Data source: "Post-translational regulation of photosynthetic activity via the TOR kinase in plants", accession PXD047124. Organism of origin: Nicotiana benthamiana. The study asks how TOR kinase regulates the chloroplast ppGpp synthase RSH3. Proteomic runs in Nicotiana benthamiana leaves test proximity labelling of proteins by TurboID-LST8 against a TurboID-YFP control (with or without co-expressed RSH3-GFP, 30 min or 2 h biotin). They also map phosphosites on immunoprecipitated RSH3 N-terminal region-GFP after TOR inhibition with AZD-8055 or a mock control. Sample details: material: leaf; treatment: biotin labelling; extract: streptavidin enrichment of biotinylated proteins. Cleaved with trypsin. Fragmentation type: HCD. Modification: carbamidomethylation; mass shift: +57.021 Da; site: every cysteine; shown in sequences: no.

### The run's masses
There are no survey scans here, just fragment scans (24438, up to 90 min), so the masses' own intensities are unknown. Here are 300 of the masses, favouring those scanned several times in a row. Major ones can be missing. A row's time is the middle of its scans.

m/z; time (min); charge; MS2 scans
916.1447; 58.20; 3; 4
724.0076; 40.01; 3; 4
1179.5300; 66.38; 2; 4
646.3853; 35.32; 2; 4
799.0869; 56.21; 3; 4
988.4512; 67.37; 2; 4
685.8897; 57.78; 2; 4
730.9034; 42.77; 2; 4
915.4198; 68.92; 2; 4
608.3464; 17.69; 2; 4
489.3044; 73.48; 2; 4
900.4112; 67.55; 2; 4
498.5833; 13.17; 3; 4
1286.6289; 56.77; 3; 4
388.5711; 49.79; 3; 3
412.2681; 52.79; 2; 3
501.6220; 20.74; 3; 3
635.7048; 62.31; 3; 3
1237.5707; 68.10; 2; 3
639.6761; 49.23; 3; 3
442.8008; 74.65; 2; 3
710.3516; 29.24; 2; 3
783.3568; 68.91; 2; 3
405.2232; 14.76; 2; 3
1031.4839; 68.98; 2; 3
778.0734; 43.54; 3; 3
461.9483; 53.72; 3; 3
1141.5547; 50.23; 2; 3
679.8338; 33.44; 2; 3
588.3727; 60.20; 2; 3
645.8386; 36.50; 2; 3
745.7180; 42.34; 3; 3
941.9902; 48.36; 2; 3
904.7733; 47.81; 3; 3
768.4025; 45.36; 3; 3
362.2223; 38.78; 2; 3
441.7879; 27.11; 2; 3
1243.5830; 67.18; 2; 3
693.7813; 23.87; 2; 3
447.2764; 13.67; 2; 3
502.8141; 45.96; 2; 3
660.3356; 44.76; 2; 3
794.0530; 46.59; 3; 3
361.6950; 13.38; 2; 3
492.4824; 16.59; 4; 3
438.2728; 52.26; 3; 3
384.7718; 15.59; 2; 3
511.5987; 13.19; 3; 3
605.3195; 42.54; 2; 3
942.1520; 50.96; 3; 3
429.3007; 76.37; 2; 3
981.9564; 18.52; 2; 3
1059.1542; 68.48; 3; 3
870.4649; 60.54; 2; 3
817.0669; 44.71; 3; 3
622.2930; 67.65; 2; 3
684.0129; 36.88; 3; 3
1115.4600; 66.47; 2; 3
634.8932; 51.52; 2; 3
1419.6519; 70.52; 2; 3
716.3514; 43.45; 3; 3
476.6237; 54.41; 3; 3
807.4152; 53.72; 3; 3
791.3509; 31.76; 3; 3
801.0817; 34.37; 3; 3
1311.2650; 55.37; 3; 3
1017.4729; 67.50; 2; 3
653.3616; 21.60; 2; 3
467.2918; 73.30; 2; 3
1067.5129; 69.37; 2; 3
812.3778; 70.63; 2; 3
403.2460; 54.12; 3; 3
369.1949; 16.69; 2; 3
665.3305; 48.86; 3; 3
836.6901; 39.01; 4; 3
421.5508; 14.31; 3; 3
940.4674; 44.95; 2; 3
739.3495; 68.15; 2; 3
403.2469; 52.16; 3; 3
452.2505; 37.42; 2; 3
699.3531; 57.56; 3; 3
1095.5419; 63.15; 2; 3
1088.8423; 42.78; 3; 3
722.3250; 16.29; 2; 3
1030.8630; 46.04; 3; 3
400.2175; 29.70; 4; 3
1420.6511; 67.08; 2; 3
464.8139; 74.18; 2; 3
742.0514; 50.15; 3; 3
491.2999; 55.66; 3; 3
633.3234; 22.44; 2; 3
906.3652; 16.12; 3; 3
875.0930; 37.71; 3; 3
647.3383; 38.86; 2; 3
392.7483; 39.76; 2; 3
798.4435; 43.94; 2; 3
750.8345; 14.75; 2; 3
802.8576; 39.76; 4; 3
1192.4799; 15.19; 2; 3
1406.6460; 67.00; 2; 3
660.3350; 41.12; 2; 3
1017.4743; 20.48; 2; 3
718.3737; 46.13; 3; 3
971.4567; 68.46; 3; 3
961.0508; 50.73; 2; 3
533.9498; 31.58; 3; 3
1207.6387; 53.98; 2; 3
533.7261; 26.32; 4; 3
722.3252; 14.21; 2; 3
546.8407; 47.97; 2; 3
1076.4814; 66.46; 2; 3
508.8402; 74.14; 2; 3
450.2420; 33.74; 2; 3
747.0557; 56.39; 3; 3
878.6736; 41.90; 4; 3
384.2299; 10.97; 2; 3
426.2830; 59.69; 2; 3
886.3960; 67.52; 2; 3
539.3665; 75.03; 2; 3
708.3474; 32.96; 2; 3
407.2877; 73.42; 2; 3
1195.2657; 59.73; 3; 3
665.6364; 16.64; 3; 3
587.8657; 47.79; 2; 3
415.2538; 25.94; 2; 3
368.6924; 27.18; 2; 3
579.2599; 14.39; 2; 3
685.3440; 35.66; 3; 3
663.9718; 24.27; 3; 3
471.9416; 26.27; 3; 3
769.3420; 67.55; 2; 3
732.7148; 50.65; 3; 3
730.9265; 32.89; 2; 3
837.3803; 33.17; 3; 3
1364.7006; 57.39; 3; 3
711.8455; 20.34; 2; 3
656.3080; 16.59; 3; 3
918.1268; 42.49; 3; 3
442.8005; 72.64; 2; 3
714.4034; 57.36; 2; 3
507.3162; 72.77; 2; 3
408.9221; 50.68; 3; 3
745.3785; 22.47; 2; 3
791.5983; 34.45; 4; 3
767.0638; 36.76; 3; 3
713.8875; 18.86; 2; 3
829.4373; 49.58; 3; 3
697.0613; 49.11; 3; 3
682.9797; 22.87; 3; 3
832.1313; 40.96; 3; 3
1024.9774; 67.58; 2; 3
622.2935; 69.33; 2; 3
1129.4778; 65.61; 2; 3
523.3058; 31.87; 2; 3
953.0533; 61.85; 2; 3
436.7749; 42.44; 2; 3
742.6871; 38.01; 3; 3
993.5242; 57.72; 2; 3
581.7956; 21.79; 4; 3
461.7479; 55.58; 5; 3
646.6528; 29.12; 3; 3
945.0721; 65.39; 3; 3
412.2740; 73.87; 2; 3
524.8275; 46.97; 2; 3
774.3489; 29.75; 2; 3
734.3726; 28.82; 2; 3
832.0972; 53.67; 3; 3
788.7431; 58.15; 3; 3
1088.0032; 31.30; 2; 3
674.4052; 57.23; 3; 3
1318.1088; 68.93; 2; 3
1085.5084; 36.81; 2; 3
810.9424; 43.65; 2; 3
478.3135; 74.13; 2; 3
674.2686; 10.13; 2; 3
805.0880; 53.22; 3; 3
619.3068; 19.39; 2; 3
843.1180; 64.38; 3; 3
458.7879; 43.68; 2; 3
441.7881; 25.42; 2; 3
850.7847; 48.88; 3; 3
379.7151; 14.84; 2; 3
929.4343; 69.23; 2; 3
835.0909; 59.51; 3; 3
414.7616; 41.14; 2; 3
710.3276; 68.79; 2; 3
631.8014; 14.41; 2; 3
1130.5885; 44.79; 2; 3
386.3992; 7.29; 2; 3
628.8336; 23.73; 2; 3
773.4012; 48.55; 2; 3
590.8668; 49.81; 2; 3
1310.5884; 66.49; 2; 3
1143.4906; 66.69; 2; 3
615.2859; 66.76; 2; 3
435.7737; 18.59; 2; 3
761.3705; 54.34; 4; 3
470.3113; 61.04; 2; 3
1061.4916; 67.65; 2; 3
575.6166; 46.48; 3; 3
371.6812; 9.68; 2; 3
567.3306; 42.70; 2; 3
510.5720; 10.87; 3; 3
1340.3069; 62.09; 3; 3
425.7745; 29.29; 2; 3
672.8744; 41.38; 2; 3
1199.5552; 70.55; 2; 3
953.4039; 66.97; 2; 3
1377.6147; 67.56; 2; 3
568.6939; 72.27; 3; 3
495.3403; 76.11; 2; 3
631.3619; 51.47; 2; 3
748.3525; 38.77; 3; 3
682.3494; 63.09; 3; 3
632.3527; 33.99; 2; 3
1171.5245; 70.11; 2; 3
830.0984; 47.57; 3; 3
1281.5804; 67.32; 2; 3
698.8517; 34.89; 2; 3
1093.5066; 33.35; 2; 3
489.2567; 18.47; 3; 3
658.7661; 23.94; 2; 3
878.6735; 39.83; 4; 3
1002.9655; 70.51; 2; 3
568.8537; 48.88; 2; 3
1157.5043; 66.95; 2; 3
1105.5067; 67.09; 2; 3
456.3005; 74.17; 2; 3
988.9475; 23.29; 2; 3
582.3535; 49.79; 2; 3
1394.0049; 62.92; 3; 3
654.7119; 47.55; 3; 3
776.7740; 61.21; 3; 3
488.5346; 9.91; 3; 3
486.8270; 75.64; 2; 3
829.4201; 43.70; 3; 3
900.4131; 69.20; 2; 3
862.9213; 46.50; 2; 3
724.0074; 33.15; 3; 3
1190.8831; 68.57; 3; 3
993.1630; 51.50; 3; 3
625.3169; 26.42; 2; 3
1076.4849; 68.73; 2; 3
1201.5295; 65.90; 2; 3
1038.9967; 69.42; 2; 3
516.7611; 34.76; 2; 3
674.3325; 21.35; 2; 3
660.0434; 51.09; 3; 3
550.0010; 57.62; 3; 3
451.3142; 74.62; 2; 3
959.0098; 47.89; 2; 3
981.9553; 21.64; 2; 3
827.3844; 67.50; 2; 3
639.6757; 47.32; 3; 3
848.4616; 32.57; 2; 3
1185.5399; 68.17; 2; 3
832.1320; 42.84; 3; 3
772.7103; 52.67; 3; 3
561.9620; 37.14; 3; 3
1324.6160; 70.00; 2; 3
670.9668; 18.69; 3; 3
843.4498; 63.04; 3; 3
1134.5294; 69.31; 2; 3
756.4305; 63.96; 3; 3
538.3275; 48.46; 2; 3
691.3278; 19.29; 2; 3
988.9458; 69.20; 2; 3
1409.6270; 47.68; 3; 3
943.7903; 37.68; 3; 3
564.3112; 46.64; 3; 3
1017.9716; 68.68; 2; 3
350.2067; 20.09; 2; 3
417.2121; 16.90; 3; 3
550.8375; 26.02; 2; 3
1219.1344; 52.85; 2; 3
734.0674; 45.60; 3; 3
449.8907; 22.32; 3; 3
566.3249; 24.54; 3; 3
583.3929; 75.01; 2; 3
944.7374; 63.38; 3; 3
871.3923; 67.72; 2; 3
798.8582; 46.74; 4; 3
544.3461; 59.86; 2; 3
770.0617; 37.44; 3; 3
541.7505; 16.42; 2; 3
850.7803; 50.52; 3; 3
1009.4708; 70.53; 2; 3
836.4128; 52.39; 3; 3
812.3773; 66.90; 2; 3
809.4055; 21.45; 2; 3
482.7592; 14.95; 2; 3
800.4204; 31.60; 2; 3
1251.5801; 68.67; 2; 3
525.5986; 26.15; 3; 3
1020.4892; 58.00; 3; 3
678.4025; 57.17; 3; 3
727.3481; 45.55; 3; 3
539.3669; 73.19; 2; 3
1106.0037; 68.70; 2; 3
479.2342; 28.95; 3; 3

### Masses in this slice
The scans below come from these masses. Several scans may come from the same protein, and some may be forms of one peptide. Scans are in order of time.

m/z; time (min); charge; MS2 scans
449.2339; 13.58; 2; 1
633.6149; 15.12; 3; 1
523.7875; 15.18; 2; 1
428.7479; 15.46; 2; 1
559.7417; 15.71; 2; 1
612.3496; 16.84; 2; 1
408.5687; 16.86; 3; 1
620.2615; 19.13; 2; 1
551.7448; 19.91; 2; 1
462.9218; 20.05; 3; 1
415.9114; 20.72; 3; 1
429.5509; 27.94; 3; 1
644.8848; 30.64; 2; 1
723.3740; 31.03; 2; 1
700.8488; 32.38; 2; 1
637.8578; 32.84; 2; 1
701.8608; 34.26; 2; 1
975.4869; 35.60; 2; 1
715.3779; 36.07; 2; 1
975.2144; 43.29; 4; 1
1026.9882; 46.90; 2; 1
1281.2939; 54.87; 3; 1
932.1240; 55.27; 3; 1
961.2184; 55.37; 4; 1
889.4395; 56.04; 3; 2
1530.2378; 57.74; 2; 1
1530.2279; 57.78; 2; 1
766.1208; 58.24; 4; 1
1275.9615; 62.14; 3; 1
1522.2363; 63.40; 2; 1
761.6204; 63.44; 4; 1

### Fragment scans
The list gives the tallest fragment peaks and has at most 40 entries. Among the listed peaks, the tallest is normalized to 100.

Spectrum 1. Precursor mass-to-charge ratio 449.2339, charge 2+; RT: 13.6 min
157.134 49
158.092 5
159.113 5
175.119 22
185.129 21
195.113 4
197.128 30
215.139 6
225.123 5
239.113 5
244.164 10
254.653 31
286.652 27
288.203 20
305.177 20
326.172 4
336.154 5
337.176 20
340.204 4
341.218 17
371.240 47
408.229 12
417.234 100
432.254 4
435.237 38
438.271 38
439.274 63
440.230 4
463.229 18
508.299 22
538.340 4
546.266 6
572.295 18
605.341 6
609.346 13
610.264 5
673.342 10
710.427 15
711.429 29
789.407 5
Putative peptide: [Gln->pyro-Glu]-QITHM[Oxidation]IR (prob. 99%)
From: a variant or close relative of Protein RER1 (LOC104217868, A0A1U7VX20, Nicotiana sylvestris)
Matched peaks:
175.119  y1
288.203  y2
435.237  y3
572.295  y4
286.652  y4²⁺
673.342  y5
337.176  y5²⁺
225.123  b2
326.172  b3
463.229  b4
610.264  b5
158.092  y1-NH3
371.240  y3-CH4SO
508.299  y4-CH4SO
254.653  y4-CH4SO²⁺
609.346  y5-CH4SO
305.177  y5-CH4SO²⁺
546.266  b5-CH4SO
197.128  a2
417.234  p-CH4SO²⁺
440.230  p-H2O²⁺

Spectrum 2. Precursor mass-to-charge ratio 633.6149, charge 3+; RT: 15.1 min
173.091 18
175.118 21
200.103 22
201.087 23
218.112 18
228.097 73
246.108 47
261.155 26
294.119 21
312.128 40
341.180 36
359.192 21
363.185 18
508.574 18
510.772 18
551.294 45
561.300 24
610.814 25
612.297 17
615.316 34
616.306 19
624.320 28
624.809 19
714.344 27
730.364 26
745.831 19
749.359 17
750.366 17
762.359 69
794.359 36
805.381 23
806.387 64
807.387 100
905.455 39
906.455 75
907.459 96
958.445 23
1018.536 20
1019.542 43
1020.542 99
Putative peptide: SSHPPM[Oxidation]KCPM[Oxidation]AGTFYR (prob. 35%)
From: Biotin carboxyl carrier protein of acetyl-CoA carboxylase (LOC104239501, A0A1U7XZP5, Nicotiana sylvestris), if the peptide is right
Matched peaks:
175.118  y1
714.344  y6
958.445  y8
745.831  y12²⁺
794.359  y13²⁺
312.128  b3
762.359  y13-CH4SO²⁺
294.119  b3-H2O

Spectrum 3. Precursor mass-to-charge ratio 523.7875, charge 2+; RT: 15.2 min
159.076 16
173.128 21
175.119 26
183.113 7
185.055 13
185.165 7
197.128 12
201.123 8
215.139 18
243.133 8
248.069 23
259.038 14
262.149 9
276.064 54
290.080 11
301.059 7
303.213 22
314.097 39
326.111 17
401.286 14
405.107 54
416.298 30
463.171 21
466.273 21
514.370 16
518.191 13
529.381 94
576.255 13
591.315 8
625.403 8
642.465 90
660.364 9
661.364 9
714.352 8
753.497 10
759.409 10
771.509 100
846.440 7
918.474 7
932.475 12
Putative peptide: DCEILIRK (prob. 99%)
From: Biotin carboxyl carrier protein of acetyl-CoA carboxylase (LOC104239501, A0A1U7XZP5, Nicotiana sylvestris)
Matched peaks:
303.213  y2
416.298  y3
529.381  y4
642.465  y5
771.509  y6
466.273  y7²⁺
276.064  b2
405.107  b3
518.191  b4
753.497  y6-H2O
248.069  a2
215.139  internal-EI-CO
243.133  internal-EI
290.080  internal-CE

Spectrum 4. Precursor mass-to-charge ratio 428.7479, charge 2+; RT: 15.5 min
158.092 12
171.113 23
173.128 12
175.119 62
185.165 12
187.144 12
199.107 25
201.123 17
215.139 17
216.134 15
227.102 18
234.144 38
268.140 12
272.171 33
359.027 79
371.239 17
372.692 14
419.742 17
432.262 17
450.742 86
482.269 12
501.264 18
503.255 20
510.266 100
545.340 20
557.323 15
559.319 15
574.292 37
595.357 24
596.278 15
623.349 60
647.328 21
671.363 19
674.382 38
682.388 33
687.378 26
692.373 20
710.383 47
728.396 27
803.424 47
Putative peptide: [Gln->pyro-Glu]-QRLELSK (prob. 98%)
From: Protein RER1 (LOC104217868, A0A1U7VX20, Nicotiana sylvestris)
Matched peaks:
234.144  y2
268.140  b2
510.266  b4
623.349  b5
710.383  b6
216.134  y2-H2O
692.373  b6-H2O
482.269  a4
595.357  a5
682.388  a6
419.742  p-H2O²⁺

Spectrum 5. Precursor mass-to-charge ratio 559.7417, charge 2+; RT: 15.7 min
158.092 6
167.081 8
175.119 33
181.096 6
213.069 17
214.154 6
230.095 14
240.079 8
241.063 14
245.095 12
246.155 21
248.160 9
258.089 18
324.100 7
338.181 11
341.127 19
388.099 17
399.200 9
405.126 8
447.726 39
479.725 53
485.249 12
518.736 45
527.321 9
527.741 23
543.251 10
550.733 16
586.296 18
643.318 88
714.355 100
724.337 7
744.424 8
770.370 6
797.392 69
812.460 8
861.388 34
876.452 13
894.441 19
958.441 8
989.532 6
Putative peptide: CPM[Oxidation]AGTFYR (prob. 99%)
From: Biotin carboxyl carrier protein of acetyl-CoA carboxylase (LOC104239501, A0A1U7XZP5, Nicotiana sylvestris)
Matched peaks:
175.119  y1
338.181  y2
485.249  y3
586.296  y4
643.318  y5
714.355  y6
861.388  y7
958.441  y8
479.725  y8²⁺
258.089  b2
405.126  b3
158.092  y1-NH3
797.392  y7-CH4SO
894.441  y8-CH4SO
447.726  y8-CH4SO²⁺
240.079  b2-H2O
341.127  b3-CH4SO
230.095  a2
527.741  p-CH4SO²⁺
550.733  p-H2O²⁺
245.095  internal-PM[Oxidation]

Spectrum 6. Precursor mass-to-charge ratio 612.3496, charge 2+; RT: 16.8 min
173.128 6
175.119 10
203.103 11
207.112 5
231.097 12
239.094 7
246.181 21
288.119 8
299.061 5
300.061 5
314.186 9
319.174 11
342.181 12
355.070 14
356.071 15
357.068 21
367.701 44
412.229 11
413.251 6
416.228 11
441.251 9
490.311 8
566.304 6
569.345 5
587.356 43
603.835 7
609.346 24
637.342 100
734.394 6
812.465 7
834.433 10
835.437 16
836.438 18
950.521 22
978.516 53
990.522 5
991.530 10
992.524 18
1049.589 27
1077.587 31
Putative peptide: RSPAPGAPPFVK (prob. 99%)
From: Biotin carboxyl carrier protein of acetyl-CoA carboxylase (LOC104239501, A0A1U7XZP5, Nicotiana sylvestris)
Matched peaks:
246.181  y2
587.356  y5
812.465  y8
412.229  b4
566.304  b6
637.342  b7
319.174  b7²⁺
734.394  b8
367.701  b8²⁺
416.228  b9²⁺
978.516  b10
1077.587  b11
609.346  a7
950.521  a10
1049.589  a11
603.835  p-NH3²⁺
342.181  internal-PPF
441.251  internal-PPFV

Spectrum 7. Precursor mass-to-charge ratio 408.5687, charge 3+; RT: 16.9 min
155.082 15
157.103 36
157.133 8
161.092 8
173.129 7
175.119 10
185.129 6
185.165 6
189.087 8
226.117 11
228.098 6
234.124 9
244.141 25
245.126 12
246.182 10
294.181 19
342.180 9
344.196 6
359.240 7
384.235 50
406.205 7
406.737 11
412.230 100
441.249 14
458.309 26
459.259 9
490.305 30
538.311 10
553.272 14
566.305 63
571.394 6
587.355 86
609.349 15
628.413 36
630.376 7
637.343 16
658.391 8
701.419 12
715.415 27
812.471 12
The same neutral mass as scan 6, at another charge and at about the same time. The peaks in common include that scan's b4, b6, b7, y2, y5 and y8.
Putative peptide: RSPAPGAPPFVK (prob. 99%)
From: Biotin carboxyl carrier protein of acetyl-CoA carboxylase (LOC104239501, A0A1U7XZP5, Nicotiana sylvestris)
Matched peaks:
246.182  y2
490.305  y4
587.355  y5
294.181  y5²⁺
658.391  y6
715.415  y7
812.471  y8
406.737  y8²⁺
244.141  b2
412.230  b4
566.305  b6
637.343  b7
384.235  a4
538.311  a6
609.349  a7
155.082  internal-PG
226.117  internal-APG
342.180  internal-PPF
344.196  internal-PFV
441.249  internal-PPFV

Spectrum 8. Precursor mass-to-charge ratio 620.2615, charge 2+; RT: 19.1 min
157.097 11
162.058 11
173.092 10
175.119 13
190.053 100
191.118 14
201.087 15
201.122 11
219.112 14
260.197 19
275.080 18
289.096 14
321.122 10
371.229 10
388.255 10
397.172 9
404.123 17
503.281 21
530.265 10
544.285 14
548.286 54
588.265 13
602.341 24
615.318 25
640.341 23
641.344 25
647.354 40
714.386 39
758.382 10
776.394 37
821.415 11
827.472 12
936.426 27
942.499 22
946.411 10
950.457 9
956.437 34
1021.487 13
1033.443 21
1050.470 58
Putative peptide: [Acetyl]-M[Oxidation]NCEVCQLK (prob. 99%)
From: Autophagy-related protein 101 (LOC104220594, A0A1U7VTW6, Nicotiana sylvestris)
Matched peaks:
260.197  y2
388.255  y3
548.286  y4
647.354  y5
776.394  y6
936.426  y7
1050.470  y8
190.053  b1
371.229  y3-NH3
758.382  y6-H2O
1033.443  y8-NH3
162.058  a1
588.265  p-CH4SO²⁺
275.080  internal-NC
289.096  internal-CQ
404.123  internal-NCE

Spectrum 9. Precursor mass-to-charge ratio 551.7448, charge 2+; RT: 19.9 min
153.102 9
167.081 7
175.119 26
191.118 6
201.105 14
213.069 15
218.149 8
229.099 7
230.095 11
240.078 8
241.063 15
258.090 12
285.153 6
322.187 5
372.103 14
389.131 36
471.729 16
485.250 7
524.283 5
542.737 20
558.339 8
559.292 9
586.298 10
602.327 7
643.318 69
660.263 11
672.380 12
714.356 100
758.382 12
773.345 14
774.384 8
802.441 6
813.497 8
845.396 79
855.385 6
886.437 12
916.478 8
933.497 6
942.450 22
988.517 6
Compared with scan 5, this peptide measures about 15.99 Da lighter. Recurring here: scan 5's b2, y1, y3, y4, y5 and y6. Moved by the same mass, divided by the ion's charge: that scan's b3 to 389.131, y7 to 845.396, y8 to 942.450, y8²⁺ to 471.729.
Putative peptide: CPMAGTFYR (prob. 99%)
From: Biotin carboxyl carrier protein of acetyl-CoA carboxylase (LOC104239501, A0A1U7XZP5, Nicotiana sylvestris)
Matched peaks:
175.119  y1
485.250  y3
586.298  y4
643.318  y5
714.356  y6
845.396  y7
942.450  y8
471.729  y8²⁺
258.090  b2
389.131  b3
240.078  b2-H2O
230.095  a2
542.737  p-H2O²⁺
201.105  internal-PM-CO
229.099  internal-PM

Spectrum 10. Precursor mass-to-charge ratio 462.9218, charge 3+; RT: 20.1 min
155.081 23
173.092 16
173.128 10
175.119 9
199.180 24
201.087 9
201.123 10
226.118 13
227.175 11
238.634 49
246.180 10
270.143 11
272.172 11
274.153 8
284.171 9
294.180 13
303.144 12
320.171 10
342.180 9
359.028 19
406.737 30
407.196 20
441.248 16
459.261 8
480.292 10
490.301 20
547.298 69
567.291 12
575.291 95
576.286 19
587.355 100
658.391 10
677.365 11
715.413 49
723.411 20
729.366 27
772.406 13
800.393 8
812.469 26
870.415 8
Against scan 6, this peptide measures about 163.06 Da heavier. Recurring here: scan 6's y2, y5 and y8. Shifted by that mass: scan 6's b4 to 575.291 (b5 here), b6 to 729.366 (b7 here), b7 to 800.393 (b8 here).
Putative peptide: YRSPAPGAPPFVK (prob. 99%)
From: Biotin carboxyl carrier protein of acetyl-CoA carboxylase (LOC104239501, A0A1U7XZP5, Nicotiana sylvestris)
Matched peaks:
246.180  y2
490.301  y4
587.355  y5
294.180  y5²⁺
658.391  y6
715.413  y7
812.469  y8
406.737  y8²⁺
320.171  b2
575.291  b5
729.366  b7
800.393  b8
303.144  b2-NH3
547.298  a5
772.406  a8
155.081  internal-PG
226.118  internal-APG
342.180  internal-PPF
441.248  internal-PPFV
567.291  internal-PGAPPF

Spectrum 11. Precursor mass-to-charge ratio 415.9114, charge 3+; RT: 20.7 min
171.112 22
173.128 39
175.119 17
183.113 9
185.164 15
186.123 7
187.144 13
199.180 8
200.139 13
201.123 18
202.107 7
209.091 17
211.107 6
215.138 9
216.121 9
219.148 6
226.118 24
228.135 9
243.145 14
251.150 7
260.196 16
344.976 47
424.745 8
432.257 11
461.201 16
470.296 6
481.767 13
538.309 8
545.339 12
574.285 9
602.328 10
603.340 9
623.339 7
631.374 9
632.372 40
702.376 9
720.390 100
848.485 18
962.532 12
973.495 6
Putative peptide: AVINKPSFELK (prob. 99%)
From: SURP and G-patch domain-containing protein 1-like protein (LOC104210440, A0A1U7UY20, Nicotiana sylvestris)
Matched peaks:
260.196  y2
623.339  y5
720.390  y6
848.485  y7
424.745  y7²⁺
962.532  y8
481.767  y8²⁺
538.309  y9²⁺
171.112  b2
702.376  y6-H2O
461.201  internal-PSFE
574.285  internal-PSFEL

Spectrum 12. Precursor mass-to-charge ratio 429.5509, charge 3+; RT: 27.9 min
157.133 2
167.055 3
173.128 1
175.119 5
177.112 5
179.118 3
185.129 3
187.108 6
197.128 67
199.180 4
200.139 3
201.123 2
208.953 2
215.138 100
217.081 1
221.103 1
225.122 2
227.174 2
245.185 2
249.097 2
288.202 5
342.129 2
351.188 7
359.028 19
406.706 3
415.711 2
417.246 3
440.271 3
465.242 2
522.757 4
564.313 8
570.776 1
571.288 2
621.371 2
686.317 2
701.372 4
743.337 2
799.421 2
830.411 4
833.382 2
Putative peptide: ELDVEHFEIR (prob. 99%)
From: Autophagy-related protein 101 (LOC104220594, A0A1U7VTW6, Nicotiana sylvestris)
Matched peaks:
175.119  y1
288.202  y2
417.246  y3
564.313  y4
701.372  y5
351.188  y5²⁺
830.411  y6
415.711  y6²⁺
465.242  y7²⁺
522.757  y8²⁺
406.706  y6-H2O²⁺
225.122  b2-H2O
215.138  a2

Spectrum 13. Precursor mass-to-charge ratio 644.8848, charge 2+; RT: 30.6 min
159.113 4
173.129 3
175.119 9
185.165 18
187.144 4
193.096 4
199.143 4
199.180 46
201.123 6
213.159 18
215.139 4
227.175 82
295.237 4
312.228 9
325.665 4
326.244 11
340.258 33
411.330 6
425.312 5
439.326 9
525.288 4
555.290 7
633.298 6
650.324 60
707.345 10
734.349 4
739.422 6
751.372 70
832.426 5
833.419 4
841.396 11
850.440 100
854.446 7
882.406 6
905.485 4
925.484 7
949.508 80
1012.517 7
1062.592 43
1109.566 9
Putative peptide: LLIVVTPTYNR (prob. 99%)
From: Glycosyltransferases (LOC104226803, A0A1U7WIU0, Nicotiana sylvestris)
Matched peaks:
175.119  y1
650.324  y5
325.665  y5²⁺
751.372  y6
850.440  y7
949.508  y8
1062.592  y9
227.175  b2
340.258  b3
439.326  b4
633.298  y5-NH3
734.349  y6-NH3
832.426  y7-H2O
833.419  y7-NH3
199.180  a2
411.330  a4
173.129  internal-VT-CO
185.165  internal-IV-CO
199.143  internal-VV
201.123  internal-VT
213.159  internal-IV
312.228  internal-IVV
326.244  internal-LIV
425.312  internal-LIVV

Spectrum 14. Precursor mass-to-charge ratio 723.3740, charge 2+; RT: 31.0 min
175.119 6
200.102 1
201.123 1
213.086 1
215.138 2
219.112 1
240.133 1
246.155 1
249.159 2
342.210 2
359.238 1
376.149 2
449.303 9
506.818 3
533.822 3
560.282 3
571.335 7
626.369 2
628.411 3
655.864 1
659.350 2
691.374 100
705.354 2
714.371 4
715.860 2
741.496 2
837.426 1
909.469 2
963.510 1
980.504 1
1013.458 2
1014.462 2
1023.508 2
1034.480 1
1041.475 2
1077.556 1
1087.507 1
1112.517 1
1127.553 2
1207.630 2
Putative peptide: [Acetyl]-M[Oxidation]DEDRIGLVLAR (prob. 99%)
From: Plastid division protein PDV2 (LOC104222285, A0A1U7VVG4, Nicotiana sylvestris)
Matched peaks:
175.119  y1
246.155  y2
359.238  y3
628.411  y6
741.496  y7
449.303  y8²⁺
506.818  y9²⁺
571.335  y10²⁺
1087.507  b9
342.210  y3-NH3
1023.508  b9-CH4SO
1207.630  b11-CH4SO
691.374  p-CH4SO²⁺
714.371  p-H2O²⁺

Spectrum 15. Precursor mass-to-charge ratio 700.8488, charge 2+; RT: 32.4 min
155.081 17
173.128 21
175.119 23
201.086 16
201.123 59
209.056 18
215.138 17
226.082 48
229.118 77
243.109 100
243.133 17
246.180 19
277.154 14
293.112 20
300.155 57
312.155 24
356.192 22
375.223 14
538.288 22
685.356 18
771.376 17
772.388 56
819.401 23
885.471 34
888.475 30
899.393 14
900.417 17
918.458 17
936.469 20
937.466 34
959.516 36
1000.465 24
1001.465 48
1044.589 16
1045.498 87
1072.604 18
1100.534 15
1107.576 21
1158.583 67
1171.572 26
Putative peptide: NQICLSFYEVK (prob. 99%)
From: Autophagy-related protein 101 (LOC104220594, A0A1U7VTW6, Nicotiana sylvestris)
Matched peaks:
246.180  y2
375.223  y3
538.288  y4
685.356  y5
772.388  y6
885.471  y7
1045.498  y8
1158.583  y9
243.109  b2
356.192  b3
226.082  b2-NH3

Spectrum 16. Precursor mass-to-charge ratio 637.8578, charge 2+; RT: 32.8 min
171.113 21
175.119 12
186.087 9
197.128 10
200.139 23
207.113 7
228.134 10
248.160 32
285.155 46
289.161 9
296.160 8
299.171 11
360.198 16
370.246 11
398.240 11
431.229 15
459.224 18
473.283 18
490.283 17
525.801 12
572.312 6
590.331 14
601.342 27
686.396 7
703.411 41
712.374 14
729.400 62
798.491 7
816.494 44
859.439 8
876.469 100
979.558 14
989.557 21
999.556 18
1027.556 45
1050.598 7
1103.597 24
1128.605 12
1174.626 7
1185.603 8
Putative peptide: VANLFQQLANR with an M+1 precursor (prob. 99%)
From: Plastid division protein PDV2 (LOC104222285, A0A1U7VVG4, Nicotiana sylvestris)
Matched peaks:
175.119  y1
289.161  y2
360.198  y3
473.283  y4
601.342  y5
729.400  y6
876.469  y7
989.557  y8
1103.597  y9
1174.626  y10
171.113  b2
285.155  b3
398.240  b4
712.374  y6-NH3
859.439  y7-NH3
370.246  a4
186.087  internal-AN
200.139  internal-NL-CO
228.134  internal-NL
299.171  internal-ANL

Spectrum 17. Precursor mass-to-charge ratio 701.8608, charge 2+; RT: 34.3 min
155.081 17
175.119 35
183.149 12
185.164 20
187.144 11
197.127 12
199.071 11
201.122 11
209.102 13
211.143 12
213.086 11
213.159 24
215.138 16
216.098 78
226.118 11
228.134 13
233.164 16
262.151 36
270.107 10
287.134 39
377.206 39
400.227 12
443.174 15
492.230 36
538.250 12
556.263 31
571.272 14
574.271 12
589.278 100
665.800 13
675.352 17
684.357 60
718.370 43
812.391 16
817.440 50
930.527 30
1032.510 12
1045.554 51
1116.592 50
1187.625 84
Putative peptide: SQAADLVELVDSR (prob. 99%)
From: Biotin carboxyl carrier protein of acetyl-CoA carboxylase (LOC104239501, A0A1U7XZP5, Nicotiana sylvestris)
Matched peaks:
175.119  y1
262.151  y2
718.370  y6
817.440  y7
930.527  y8
1045.554  y9
1116.592  y10
1187.625  y11
216.098  b2
287.134  b3
199.071  b2-NH3
270.107  b3-NH3
185.164  internal-LV-CO
213.159  internal-LV

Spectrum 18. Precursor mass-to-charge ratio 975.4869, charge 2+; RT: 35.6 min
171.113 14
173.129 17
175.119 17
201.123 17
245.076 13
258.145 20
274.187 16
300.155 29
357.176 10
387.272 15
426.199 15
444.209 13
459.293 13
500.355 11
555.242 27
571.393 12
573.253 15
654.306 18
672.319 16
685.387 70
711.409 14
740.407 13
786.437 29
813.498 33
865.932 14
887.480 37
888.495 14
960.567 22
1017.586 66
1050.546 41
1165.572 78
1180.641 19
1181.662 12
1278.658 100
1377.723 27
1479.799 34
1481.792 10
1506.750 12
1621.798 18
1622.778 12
Putative peptide: SLGADEVLDYTTPEGAALK (prob. 99%)
From: LOW QUALITY PROTEIN: chloroplast envelope quinone oxidoreductase homolog (LOC107815294, A0A1S4C563, Nicotiana tabacum)
Matched peaks:
459.293  y5
685.387  y7
786.437  y8
887.480  y9
1050.546  y10
1165.572  y11
1278.658  y12
1377.723  y13
1621.798  y15
201.123  b2
258.145  b3
444.209  b5
573.253  b6
672.319  b7
426.199  b5-H2O
555.242  b6-H2O
654.306  b7-H2O
173.129  a2
171.113  internal-LG
245.076  internal-DE
300.155  internal-TTP
357.176  internal-LGAD

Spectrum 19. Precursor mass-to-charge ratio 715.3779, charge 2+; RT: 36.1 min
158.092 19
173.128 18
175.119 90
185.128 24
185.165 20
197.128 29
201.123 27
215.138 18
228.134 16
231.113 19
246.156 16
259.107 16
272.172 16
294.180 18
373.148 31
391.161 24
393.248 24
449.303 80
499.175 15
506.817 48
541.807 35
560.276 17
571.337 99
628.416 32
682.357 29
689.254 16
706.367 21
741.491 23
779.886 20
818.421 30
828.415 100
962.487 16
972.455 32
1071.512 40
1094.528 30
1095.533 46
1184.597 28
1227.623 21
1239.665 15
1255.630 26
Against scan 14, the neutral mass is about 15.99 Da lighter. Recurring here: scan 14's y1, y2, y6, y7, y8²⁺, y9²⁺ and y10²⁺. Moved by the same mass: that scan's b9 to 1071.512.
Putative peptide: [Acetyl]-MDEDRIGLVLAR (prob. 99%)
From: Plastid division protein PDV2 (LOC104222285, A0A1U7VVG4, Nicotiana sylvestris)
Matched peaks:
175.119  y1
246.156  y2
628.416  y6
741.491  y7
449.303  y8²⁺
506.817  y9²⁺
571.337  y10²⁺
689.254  b5
1071.512  b9
1184.597  b10
1255.630  b11
158.092  y1-NH3
1239.665  y11-NH3
706.367  p-H2O²⁺
185.128  internal-LA

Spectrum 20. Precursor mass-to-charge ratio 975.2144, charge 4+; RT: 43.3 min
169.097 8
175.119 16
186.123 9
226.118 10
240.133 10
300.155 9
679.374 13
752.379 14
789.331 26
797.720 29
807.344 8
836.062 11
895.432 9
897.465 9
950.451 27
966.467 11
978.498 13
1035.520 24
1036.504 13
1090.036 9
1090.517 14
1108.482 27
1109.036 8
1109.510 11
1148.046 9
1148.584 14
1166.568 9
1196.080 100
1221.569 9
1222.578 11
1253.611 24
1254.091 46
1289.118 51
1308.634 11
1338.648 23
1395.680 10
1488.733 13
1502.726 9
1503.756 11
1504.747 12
Putative peptide: VSAETASEFGELVADPDTNELLHYTEKPETFVSDR with an M+1 precursor (prob. 90%)
From: Mannose-1-phosphate guanyltransferase alpha-B (LOC107773227, A0A1S3Y7B8, Nicotiana tabacum)
Matched peaks:
175.119  y1
950.451  y8
1308.634  y11
1090.036  y18²⁺
1196.080  y20²⁺
797.720  y20³⁺
1253.611  y21²⁺
836.062  y21³⁺
1289.118  y22²⁺
1338.648  y23²⁺
1108.482  b11
1221.569  b12
169.097  b2-H2O
240.133  b3-H2O
300.155  internal-GEL
1222.578  b12 13C

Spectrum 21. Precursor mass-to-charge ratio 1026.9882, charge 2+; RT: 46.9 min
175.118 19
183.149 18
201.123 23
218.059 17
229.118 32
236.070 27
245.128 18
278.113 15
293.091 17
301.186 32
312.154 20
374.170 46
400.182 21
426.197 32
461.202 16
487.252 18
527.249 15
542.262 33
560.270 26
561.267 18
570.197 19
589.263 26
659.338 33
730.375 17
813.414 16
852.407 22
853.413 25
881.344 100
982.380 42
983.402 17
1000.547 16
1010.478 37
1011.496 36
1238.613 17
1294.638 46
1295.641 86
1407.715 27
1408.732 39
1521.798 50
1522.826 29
Putative peptide: VEIPFESVVATPDVNYGCG (prob. 90%)
From: Plastid division protein PDV2 (LOC104222285, A0A1U7VVG4, Nicotiana sylvestris)
Matched peaks:
236.070  y2
293.091  y3
570.197  y5
881.344  y8
229.118  b2
218.059  y2-H2O
201.123  a2
312.154  internal-PDV
374.170  internal-PFE
426.197  internal-PDVN
461.202  internal-PFES
487.252  internal-EIPF
560.270  internal-PFESV
589.263  internal-PDVNY
659.338  internal-PFESVV

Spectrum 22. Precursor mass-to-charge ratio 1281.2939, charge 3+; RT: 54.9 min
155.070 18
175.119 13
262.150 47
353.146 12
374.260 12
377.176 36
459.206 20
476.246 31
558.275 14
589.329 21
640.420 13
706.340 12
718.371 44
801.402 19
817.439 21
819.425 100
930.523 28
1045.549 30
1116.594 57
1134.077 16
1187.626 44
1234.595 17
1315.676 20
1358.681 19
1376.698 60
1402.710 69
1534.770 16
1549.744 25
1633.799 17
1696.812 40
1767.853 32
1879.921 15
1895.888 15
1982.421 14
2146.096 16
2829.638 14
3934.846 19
Against scan 17, this peptide measures about 2439.15 Da heavier. The peaks in common include scan 17's y1, y2, y6, y7, y8, y9, y10 and y11.
Putative peptide: SLEEVPKTEYSIPDASSIQAFM[Oxidation]SQAADLVELVDSR (prob. 99%)
From: Biotin carboxyl carrier protein of acetyl-CoA carboxylase (LOC104239501, A0A1U7XZP5, Nicotiana sylvestris)
Matched peaks:
175.119  y1
262.150  y2
377.176  y3
476.246  y4
589.329  y5
718.371  y6
817.439  y7
930.523  y8
1045.549  y9
1116.594  y10
1187.626  y11
1315.676  y12
1402.710  y13
1549.744  y14
1696.812  y15
1767.853  y16
1895.888  y17
459.206  b4
558.275  b5
1376.698  b12
1633.799  y30-H2O²⁺
1358.681  b12-H2O
706.340  internal-PKTEYS

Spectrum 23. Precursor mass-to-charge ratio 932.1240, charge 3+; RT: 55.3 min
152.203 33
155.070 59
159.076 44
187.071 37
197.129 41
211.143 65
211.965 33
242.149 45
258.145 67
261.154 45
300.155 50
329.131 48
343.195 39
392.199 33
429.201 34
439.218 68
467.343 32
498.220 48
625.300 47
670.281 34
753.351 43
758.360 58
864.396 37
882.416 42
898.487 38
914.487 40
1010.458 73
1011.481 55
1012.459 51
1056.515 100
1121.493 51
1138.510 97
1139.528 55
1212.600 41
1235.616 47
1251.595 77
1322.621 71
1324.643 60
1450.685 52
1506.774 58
Putative peptide: DALESLEAQVSSLQALQEQQWYEK with an M+1 precursor (prob. 99%)
From: Plastid division protein PDV2 (LOC104222285, A0A1U7VVG4, Nicotiana sylvestris)
Matched peaks:
439.218  y3
625.300  y4
753.351  y5
1010.458  y7
1138.510  y8
1251.595  y9
1322.621  y10
1450.685  y11
187.071  b2
300.155  b3
429.201  b4
758.360  b7
1056.515  b10
258.145  y2-H2O
864.396  y6-NH3
1121.493  y8-NH3
498.220  b5-H2O
159.076  a2
242.149  internal-LQ

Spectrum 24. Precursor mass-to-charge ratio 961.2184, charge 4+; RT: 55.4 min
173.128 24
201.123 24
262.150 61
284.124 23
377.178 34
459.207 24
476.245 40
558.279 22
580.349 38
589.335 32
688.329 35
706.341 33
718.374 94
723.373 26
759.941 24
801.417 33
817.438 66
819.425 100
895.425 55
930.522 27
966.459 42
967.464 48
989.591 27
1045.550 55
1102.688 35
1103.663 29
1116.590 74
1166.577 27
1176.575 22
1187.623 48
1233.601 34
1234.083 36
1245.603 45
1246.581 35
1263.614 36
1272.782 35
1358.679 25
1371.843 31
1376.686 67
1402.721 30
Same neutral mass as scan 22, at another charge. The peaks in common include scan 22's y5, y6, y7, y8, y9, y10, y11 and y13.
Putative peptide: SLEEVPKTEYSIPDASSIQAFM[Oxidation]SQAADLVELVDSR (prob. 99%)
From: Biotin carboxyl carrier protein of acetyl-CoA carboxylase (LOC104239501, A0A1U7XZP5, Nicotiana sylvestris)
Matched peaks:
262.150  y2
377.178  y3
476.245  y4
589.335  y5
718.374  y6
817.438  y7
930.522  y8
1045.550  y9
1116.590  y10
1187.623  y11
1402.721  y13
1233.601  y23²⁺
201.123  b2
459.207  b4
558.279  b5
1176.575  b10
1263.614  b11
1376.686  b12
1245.603  b11-H2O
1246.581  b11-NH3
1358.679  b12-H2O
173.128  a2
284.124  internal-PDA
706.341  internal-PKTEYS

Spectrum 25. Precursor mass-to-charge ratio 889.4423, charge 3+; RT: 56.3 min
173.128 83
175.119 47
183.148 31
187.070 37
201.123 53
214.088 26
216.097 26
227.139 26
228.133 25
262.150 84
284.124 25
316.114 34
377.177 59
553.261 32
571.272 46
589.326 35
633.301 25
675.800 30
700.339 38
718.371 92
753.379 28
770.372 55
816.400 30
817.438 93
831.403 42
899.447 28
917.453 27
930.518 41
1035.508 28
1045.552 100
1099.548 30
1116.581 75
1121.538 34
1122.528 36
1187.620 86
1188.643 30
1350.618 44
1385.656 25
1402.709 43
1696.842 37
Relative to scan 24, this peptide measures about 1175.54 Da lighter. Recurring here: scan 24's y5, y6, y7, y8, y9, y10, y11 and y13.
Putative peptide: SIPDASSIQAFM[Oxidation]SQAADLVELVDSR (prob. 99%)
From: Biotin carboxyl carrier protein of acetyl-CoA carboxylase (LOC104239501, A0A1U7XZP5, Nicotiana sylvestris)
Matched peaks:
175.119  y1
262.150  y2
377.177  y3
589.326  y5
718.371  y6
817.438  y7
930.518  y8
1045.552  y9
1116.581  y10
1187.620  y11
1402.709  y13
1696.842  y15
201.123  b2
571.272  b6
899.447  b9
553.261  b6-H2O
753.379  b8-H2O
1099.548  b11-H2O
173.128  a2
187.070  internal-DA
216.097  internal-SQ
284.124  internal-PDA

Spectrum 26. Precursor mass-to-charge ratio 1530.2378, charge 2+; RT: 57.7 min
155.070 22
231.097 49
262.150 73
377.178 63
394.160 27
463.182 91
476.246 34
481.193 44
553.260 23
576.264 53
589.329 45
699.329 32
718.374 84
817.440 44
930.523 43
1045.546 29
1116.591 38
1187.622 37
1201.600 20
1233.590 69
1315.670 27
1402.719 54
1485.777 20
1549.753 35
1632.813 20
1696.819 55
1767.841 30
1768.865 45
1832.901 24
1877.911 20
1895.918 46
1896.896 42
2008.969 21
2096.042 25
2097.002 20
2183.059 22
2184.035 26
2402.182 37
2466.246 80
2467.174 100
Compared with scan 25, this peptide measures about 393.16 Da heavier. Recurring here: that scan's y6, y7, y8, y9, y10, y11, y13 and y15.
Putative peptide: TEYSIPDASSIQAFM[Oxidation]SQAADLVELVDSR (prob. 90%)
From: Biotin carboxyl carrier protein of acetyl-CoA carboxylase (LOC104239501, A0A1U7XZP5, Nicotiana sylvestris)
Matched peaks:
262.150  y2
377.178  y3
476.246  y4
589.329  y5
718.374  y6
817.440  y7
930.523  y8
1045.546  y9
1116.591  y10
1187.622  y11
1315.670  y12
1402.719  y13
1549.753  y14
1696.819  y15
1767.841  y16
1895.918  y17
2096.042  y19
2183.059  y20
1233.590  y23²⁺
231.097  b2
394.160  b3
481.193  b4
1632.813  y15-CH4SO
1877.911  y17-H2O
2402.182  y23-CH4SO
1201.600  y23-CH4SO²⁺
463.182  b4-H2O
576.264  b5-H2O

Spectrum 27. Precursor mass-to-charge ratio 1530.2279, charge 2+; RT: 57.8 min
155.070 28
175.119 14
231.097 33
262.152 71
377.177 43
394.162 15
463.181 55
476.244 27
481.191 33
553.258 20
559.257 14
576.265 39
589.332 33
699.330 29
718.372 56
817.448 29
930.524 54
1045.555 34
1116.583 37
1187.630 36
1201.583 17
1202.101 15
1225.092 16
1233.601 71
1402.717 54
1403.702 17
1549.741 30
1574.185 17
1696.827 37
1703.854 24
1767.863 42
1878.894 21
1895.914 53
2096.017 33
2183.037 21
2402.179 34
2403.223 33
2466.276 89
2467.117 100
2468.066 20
Same precursor as scan 26 and at about the same time. Shared peaks include that scan's y13, y14, y15, y16, y17, y19, y20 and y23²⁺.
Putative peptide: TEYSIPDASSIQAFM[Oxidation]SQAADLVELVDSR (prob. 99%)
From: Biotin carboxyl carrier protein of acetyl-CoA carboxylase (LOC104239501, A0A1U7XZP5, Nicotiana sylvestris)
Matched peaks:
175.119  y1
262.152  y2
377.177  y3
476.244  y4
589.332  y5
718.372  y6
817.448  y7
930.524  y8
1045.555  y9
1116.583  y10
1187.630  y11
1402.717  y13
1549.741  y14
1696.827  y15
1767.863  y16
1895.914  y17
2096.017  y19
2183.037  y20
1233.601  y23²⁺
231.097  b2
394.162  b3
481.191  b4
1703.854  y16-CH4SO
1878.894  y17-NH3
2402.179  y23-CH4SO
1225.092  y23-NH3²⁺
463.181  b4-H2O
576.265  b5-H2O

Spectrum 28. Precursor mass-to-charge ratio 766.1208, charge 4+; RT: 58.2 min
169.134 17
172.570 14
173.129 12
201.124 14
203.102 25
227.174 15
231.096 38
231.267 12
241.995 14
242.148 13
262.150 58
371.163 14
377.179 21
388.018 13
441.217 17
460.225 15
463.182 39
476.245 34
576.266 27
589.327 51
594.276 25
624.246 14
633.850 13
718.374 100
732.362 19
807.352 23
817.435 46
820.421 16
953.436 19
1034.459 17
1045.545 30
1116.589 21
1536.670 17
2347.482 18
Putative peptide: TEYSIPDASSIQAFM[Oxidation]SQAADLVELVDSR with an M+2 precursor (prob. 85%)
From: Biotin carboxyl carrier protein of acetyl-CoA carboxylase (LOC104239501, A0A1U7XZP5, Nicotiana sylvestris)
Matched peaks:
262.150  y2
377.179  y3
476.245  y4
589.327  y5
718.374  y6
817.435  y7
1045.545  y9
1116.589  y10
231.096  b2
594.276  b5
463.182  b4-H2O
576.266  b5-H2O
203.102  a2
173.129  internal-SI-CO
201.124  internal-SI
242.148  internal-IQ

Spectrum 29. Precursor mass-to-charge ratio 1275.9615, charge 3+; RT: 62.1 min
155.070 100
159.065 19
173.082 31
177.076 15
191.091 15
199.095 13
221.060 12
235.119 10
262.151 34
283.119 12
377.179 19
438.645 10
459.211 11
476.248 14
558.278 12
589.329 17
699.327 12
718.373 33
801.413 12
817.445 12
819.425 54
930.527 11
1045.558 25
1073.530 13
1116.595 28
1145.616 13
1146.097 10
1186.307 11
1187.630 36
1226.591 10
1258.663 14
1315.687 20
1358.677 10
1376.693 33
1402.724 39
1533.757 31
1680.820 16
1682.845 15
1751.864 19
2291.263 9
Against scan 24, this peptide measures about 15.98 Da lighter. Shared peaks include that scan's y5, y6, y7, y8, y9, y10, y11 and y13.
Putative peptide: SLEEVPKTEYSIPDASSIQAFMSQAADLVELVDSR (prob. 99%)
From: Biotin carboxyl carrier protein of acetyl-CoA carboxylase (LOC104239501, A0A1U7XZP5, Nicotiana sylvestris)
Matched peaks:
262.151  y2
377.179  y3
476.248  y4
589.329  y5
718.373  y6
817.445  y7
930.527  y8
1045.558  y9
1116.595  y10
1187.630  y11
1315.687  y12
1402.724  y13
1533.757  y14
1680.820  y15
1751.864  y16
459.211  b4
558.278  b5
1376.693  b12
1073.530  b20²⁺
1358.677  b12-H2O

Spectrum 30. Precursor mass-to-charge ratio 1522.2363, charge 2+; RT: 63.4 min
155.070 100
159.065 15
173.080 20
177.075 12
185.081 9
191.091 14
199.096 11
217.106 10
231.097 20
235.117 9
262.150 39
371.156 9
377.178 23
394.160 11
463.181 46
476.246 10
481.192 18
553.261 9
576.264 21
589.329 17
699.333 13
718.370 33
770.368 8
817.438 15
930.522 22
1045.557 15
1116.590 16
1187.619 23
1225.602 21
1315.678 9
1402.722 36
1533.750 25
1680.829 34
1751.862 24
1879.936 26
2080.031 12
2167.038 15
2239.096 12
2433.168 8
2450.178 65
Relative to scan 27, the neutral mass is about 15.98 Da lighter. Shared peaks include that scan's y5, y6, y7, y8, y9, y10, y11 and y13. Moved by the same mass: scan 27's y14 to 1533.750, y15 to 1680.829, y16 to 1751.862, y17 to 1879.936, y19 to 2080.031.
Putative peptide: TEYSIPDASSIQAFMSQAADLVELVDSR (prob. 99%)
From: Biotin carboxyl carrier protein of acetyl-CoA carboxylase (LOC104239501, A0A1U7XZP5, Nicotiana sylvestris)
Matched peaks:
262.150  y2
377.178  y3
476.246  y4
589.329  y5
718.370  y6
817.438  y7
930.522  y8
1045.557  y9
1116.590  y10
1187.619  y11
1315.678  y12
1402.722  y13
1533.750  y14
1680.829  y15
1751.862  y16
1879.936  y17
2080.031  y19
2167.038  y20
2450.178  y23
1225.602  y23²⁺
231.097  b2
394.160  b3
481.192  b4
2433.168  y23-NH3
463.181  b4-H2O
576.264  b5-H2O
371.156  internal-PDAS

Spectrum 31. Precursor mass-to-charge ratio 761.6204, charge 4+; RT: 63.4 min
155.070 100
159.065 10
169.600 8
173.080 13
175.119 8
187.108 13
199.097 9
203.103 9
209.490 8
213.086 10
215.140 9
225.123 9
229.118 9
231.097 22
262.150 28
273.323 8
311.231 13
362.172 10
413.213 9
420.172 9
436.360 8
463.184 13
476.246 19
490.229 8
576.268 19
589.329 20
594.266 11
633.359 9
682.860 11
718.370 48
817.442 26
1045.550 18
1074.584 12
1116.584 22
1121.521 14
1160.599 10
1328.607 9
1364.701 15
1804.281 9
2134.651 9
The same neutral mass as scan 30, at another charge and at about the same time. Recurring here: that scan's b2, y2, y4, y5, y6, y7, y9 and y10.
Putative peptide: TEYSIPDASSIQAFMSQAADLVELVDSR (prob. 90%)
From: Biotin carboxyl carrier protein of acetyl-CoA carboxylase (LOC104239501, A0A1U7XZP5, Nicotiana sylvestris)
Matched peaks:
175.119  y1
262.150  y2
476.246  y4
589.329  y5
718.370  y6
817.442  y7
1045.550  y9
1116.584  y10
231.097  b2
213.086  b2-H2O
463.184  b4-H2O
576.268  b5-H2O
203.103  a2
229.118  internal-DL

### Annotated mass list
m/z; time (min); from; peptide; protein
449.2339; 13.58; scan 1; [Gln->pyro-Glu]-QITHM[Oxidation]IR; a variant or close relative of Protein RER1 (A0A1U7VX20)
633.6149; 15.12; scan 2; SSHPPM[Oxidation]KCPM[Oxidation]AGTFYR (only a guess); Biotin carboxyl carrier protein of acetyl-CoA carboxylase (A0A1U7XZP5), if the peptide is right
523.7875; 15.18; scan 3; DCEILIRK; Biotin carboxyl carrier protein of acetyl-CoA carboxylase (A0A1U7XZP5)
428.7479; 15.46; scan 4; [Gln->pyro-Glu]-QRLELSK; Protein RER1 (A0A1U7VX20)
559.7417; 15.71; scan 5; CPM[Oxidation]AGTFYR; Biotin carboxyl carrier protein of acetyl-CoA carboxylase (A0A1U7XZP5)
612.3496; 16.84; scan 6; RSPAPGAPPFVK; Biotin carboxyl carrier protein of acetyl-CoA carboxylase (A0A1U7XZP5)
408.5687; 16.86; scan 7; RSPAPGAPPFVK; Biotin carboxyl carrier protein of acetyl-CoA carboxylase (A0A1U7XZP5)
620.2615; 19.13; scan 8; [Acetyl]-M[Oxidation]NCEVCQLK; Autophagy-related protein 101 (A0A1U7VTW6)
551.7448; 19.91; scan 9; CPMAGTFYR; Biotin carboxyl carrier protein of acetyl-CoA carboxylase (A0A1U7XZP5)
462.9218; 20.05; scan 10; YRSPAPGAPPFVK; Biotin carboxyl carrier protein of acetyl-CoA carboxylase (A0A1U7XZP5)
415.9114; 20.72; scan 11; AVINKPSFELK; SURP and G-patch domain-containing protein 1-like protein (A0A1U7UY20)
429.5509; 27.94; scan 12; ELDVEHFEIR; Autophagy-related protein 101 (A0A1U7VTW6)
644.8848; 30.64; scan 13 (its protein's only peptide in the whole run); LLIVVTPTYNR; Glycosyltransferases (A0A1U7WIU0) (rests on one peptide)
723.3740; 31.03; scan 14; [Acetyl]-M[Oxidation]DEDRIGLVLAR; Plastid division protein PDV2 (A0A1U7VVG4)
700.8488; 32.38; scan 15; NQICLSFYEVK; Autophagy-related protein 101 (A0A1U7VTW6)
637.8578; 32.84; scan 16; VANLFQQLANR with an M+1 precursor; Plastid division protein PDV2 (A0A1U7VVG4)
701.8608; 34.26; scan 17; SQAADLVELVDSR; Biotin carboxyl carrier protein of acetyl-CoA carboxylase (A0A1U7XZP5)
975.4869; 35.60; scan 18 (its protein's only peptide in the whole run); SLGADEVLDYTTPEGAALK; LOW QUALITY PROTEIN: chloroplast envelope quinone oxidoreductase homolog (A0A1S4C563) (rests on one peptide)
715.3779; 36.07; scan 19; [Acetyl]-MDEDRIGLVLAR; Plastid division protein PDV2 (A0A1U7VVG4)
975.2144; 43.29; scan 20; VSAETASEFGELVADPDTNELLHYTEKPETFVSDR with an M+1 precursor; Mannose-1-phosphate guanyltransferase alpha-B (A0A1S3Y7B8)
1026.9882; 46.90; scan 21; VEIPFESVVATPDVNYGCG; Plastid division protein PDV2 (A0A1U7VVG4)
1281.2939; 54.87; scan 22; SLEEVPKTEYSIPDASSIQAFM[Oxidation]SQAADLVELVDSR; Biotin carboxyl carrier protein of acetyl-CoA carboxylase (A0A1U7XZP5)
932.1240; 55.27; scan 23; DALESLEAQVSSLQALQEQQWYEK with an M+1 precursor; Plastid division protein PDV2 (A0A1U7VVG4)
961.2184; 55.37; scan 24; SLEEVPKTEYSIPDASSIQAFM[Oxidation]SQAADLVELVDSR; Biotin carboxyl carrier protein of acetyl-CoA carboxylase (A0A1U7XZP5)
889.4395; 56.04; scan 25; SIPDASSIQAFM[Oxidation]SQAADLVELVDSR; Biotin carboxyl carrier protein of acetyl-CoA carboxylase (A0A1U7XZP5)
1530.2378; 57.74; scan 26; TEYSIPDASSIQAFM[Oxidation]SQAADLVELVDSR; Biotin carboxyl carrier protein of acetyl-CoA carboxylase (A0A1U7XZP5)
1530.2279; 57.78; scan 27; TEYSIPDASSIQAFM[Oxidation]SQAADLVELVDSR; Biotin carboxyl carrier protein of acetyl-CoA carboxylase (A0A1U7XZP5)
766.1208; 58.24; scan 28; TEYSIPDASSIQAFM[Oxidation]SQAADLVELVDSR with an M+2 precursor; Biotin carboxyl carrier protein of acetyl-CoA carboxylase (A0A1U7XZP5)
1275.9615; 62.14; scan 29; SLEEVPKTEYSIPDASSIQAFMSQAADLVELVDSR; Biotin carboxyl carrier protein of acetyl-CoA carboxylase (A0A1U7XZP5)
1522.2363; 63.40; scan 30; TEYSIPDASSIQAFMSQAADLVELVDSR; Biotin carboxyl carrier protein of acetyl-CoA carboxylase (A0A1U7XZP5)
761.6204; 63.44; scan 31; TEYSIPDASSIQAFMSQAADLVELVDSR; Biotin carboxyl carrier protein of acetyl-CoA carboxylase (A0A1U7XZP5)

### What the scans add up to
- Scans 1 and 4: 2 peptides of Protein RER1 (LOC104217868, A0A1U7VX20, Nicotiana sylvestris) or of its close relatives.
- Scans 3, 5, 6, 7, 9, 10, 17, 22, 24, 25, 26, 27, 28, 29, 30 and 31: 8 peptides of Biotin carboxyl carrier protein of acetyl-CoA carboxylase (LOC104239501, A0A1U7XZP5, Nicotiana sylvestris). These scans cover residues 78-112, 123-130 and 188-207 of its 260 residues. Scan 2 may belong here too.
- Scans 8, 12 and 15: 3 peptides of Autophagy-related protein 101 (LOC104220594, A0A1U7VTW6, Nicotiana sylvestris). These scans cover residues 1-19 and 83-93 of its 217 residues.
- Scans 14, 16, 19, 21 and 23: 4 peptides of Plastid division protein PDV2 (LOC104222285, A0A1U7VVG4, Nicotiana sylvestris). These scans cover residues 1-12, 61-84, 232-242 and 271-289 of its 289 residues.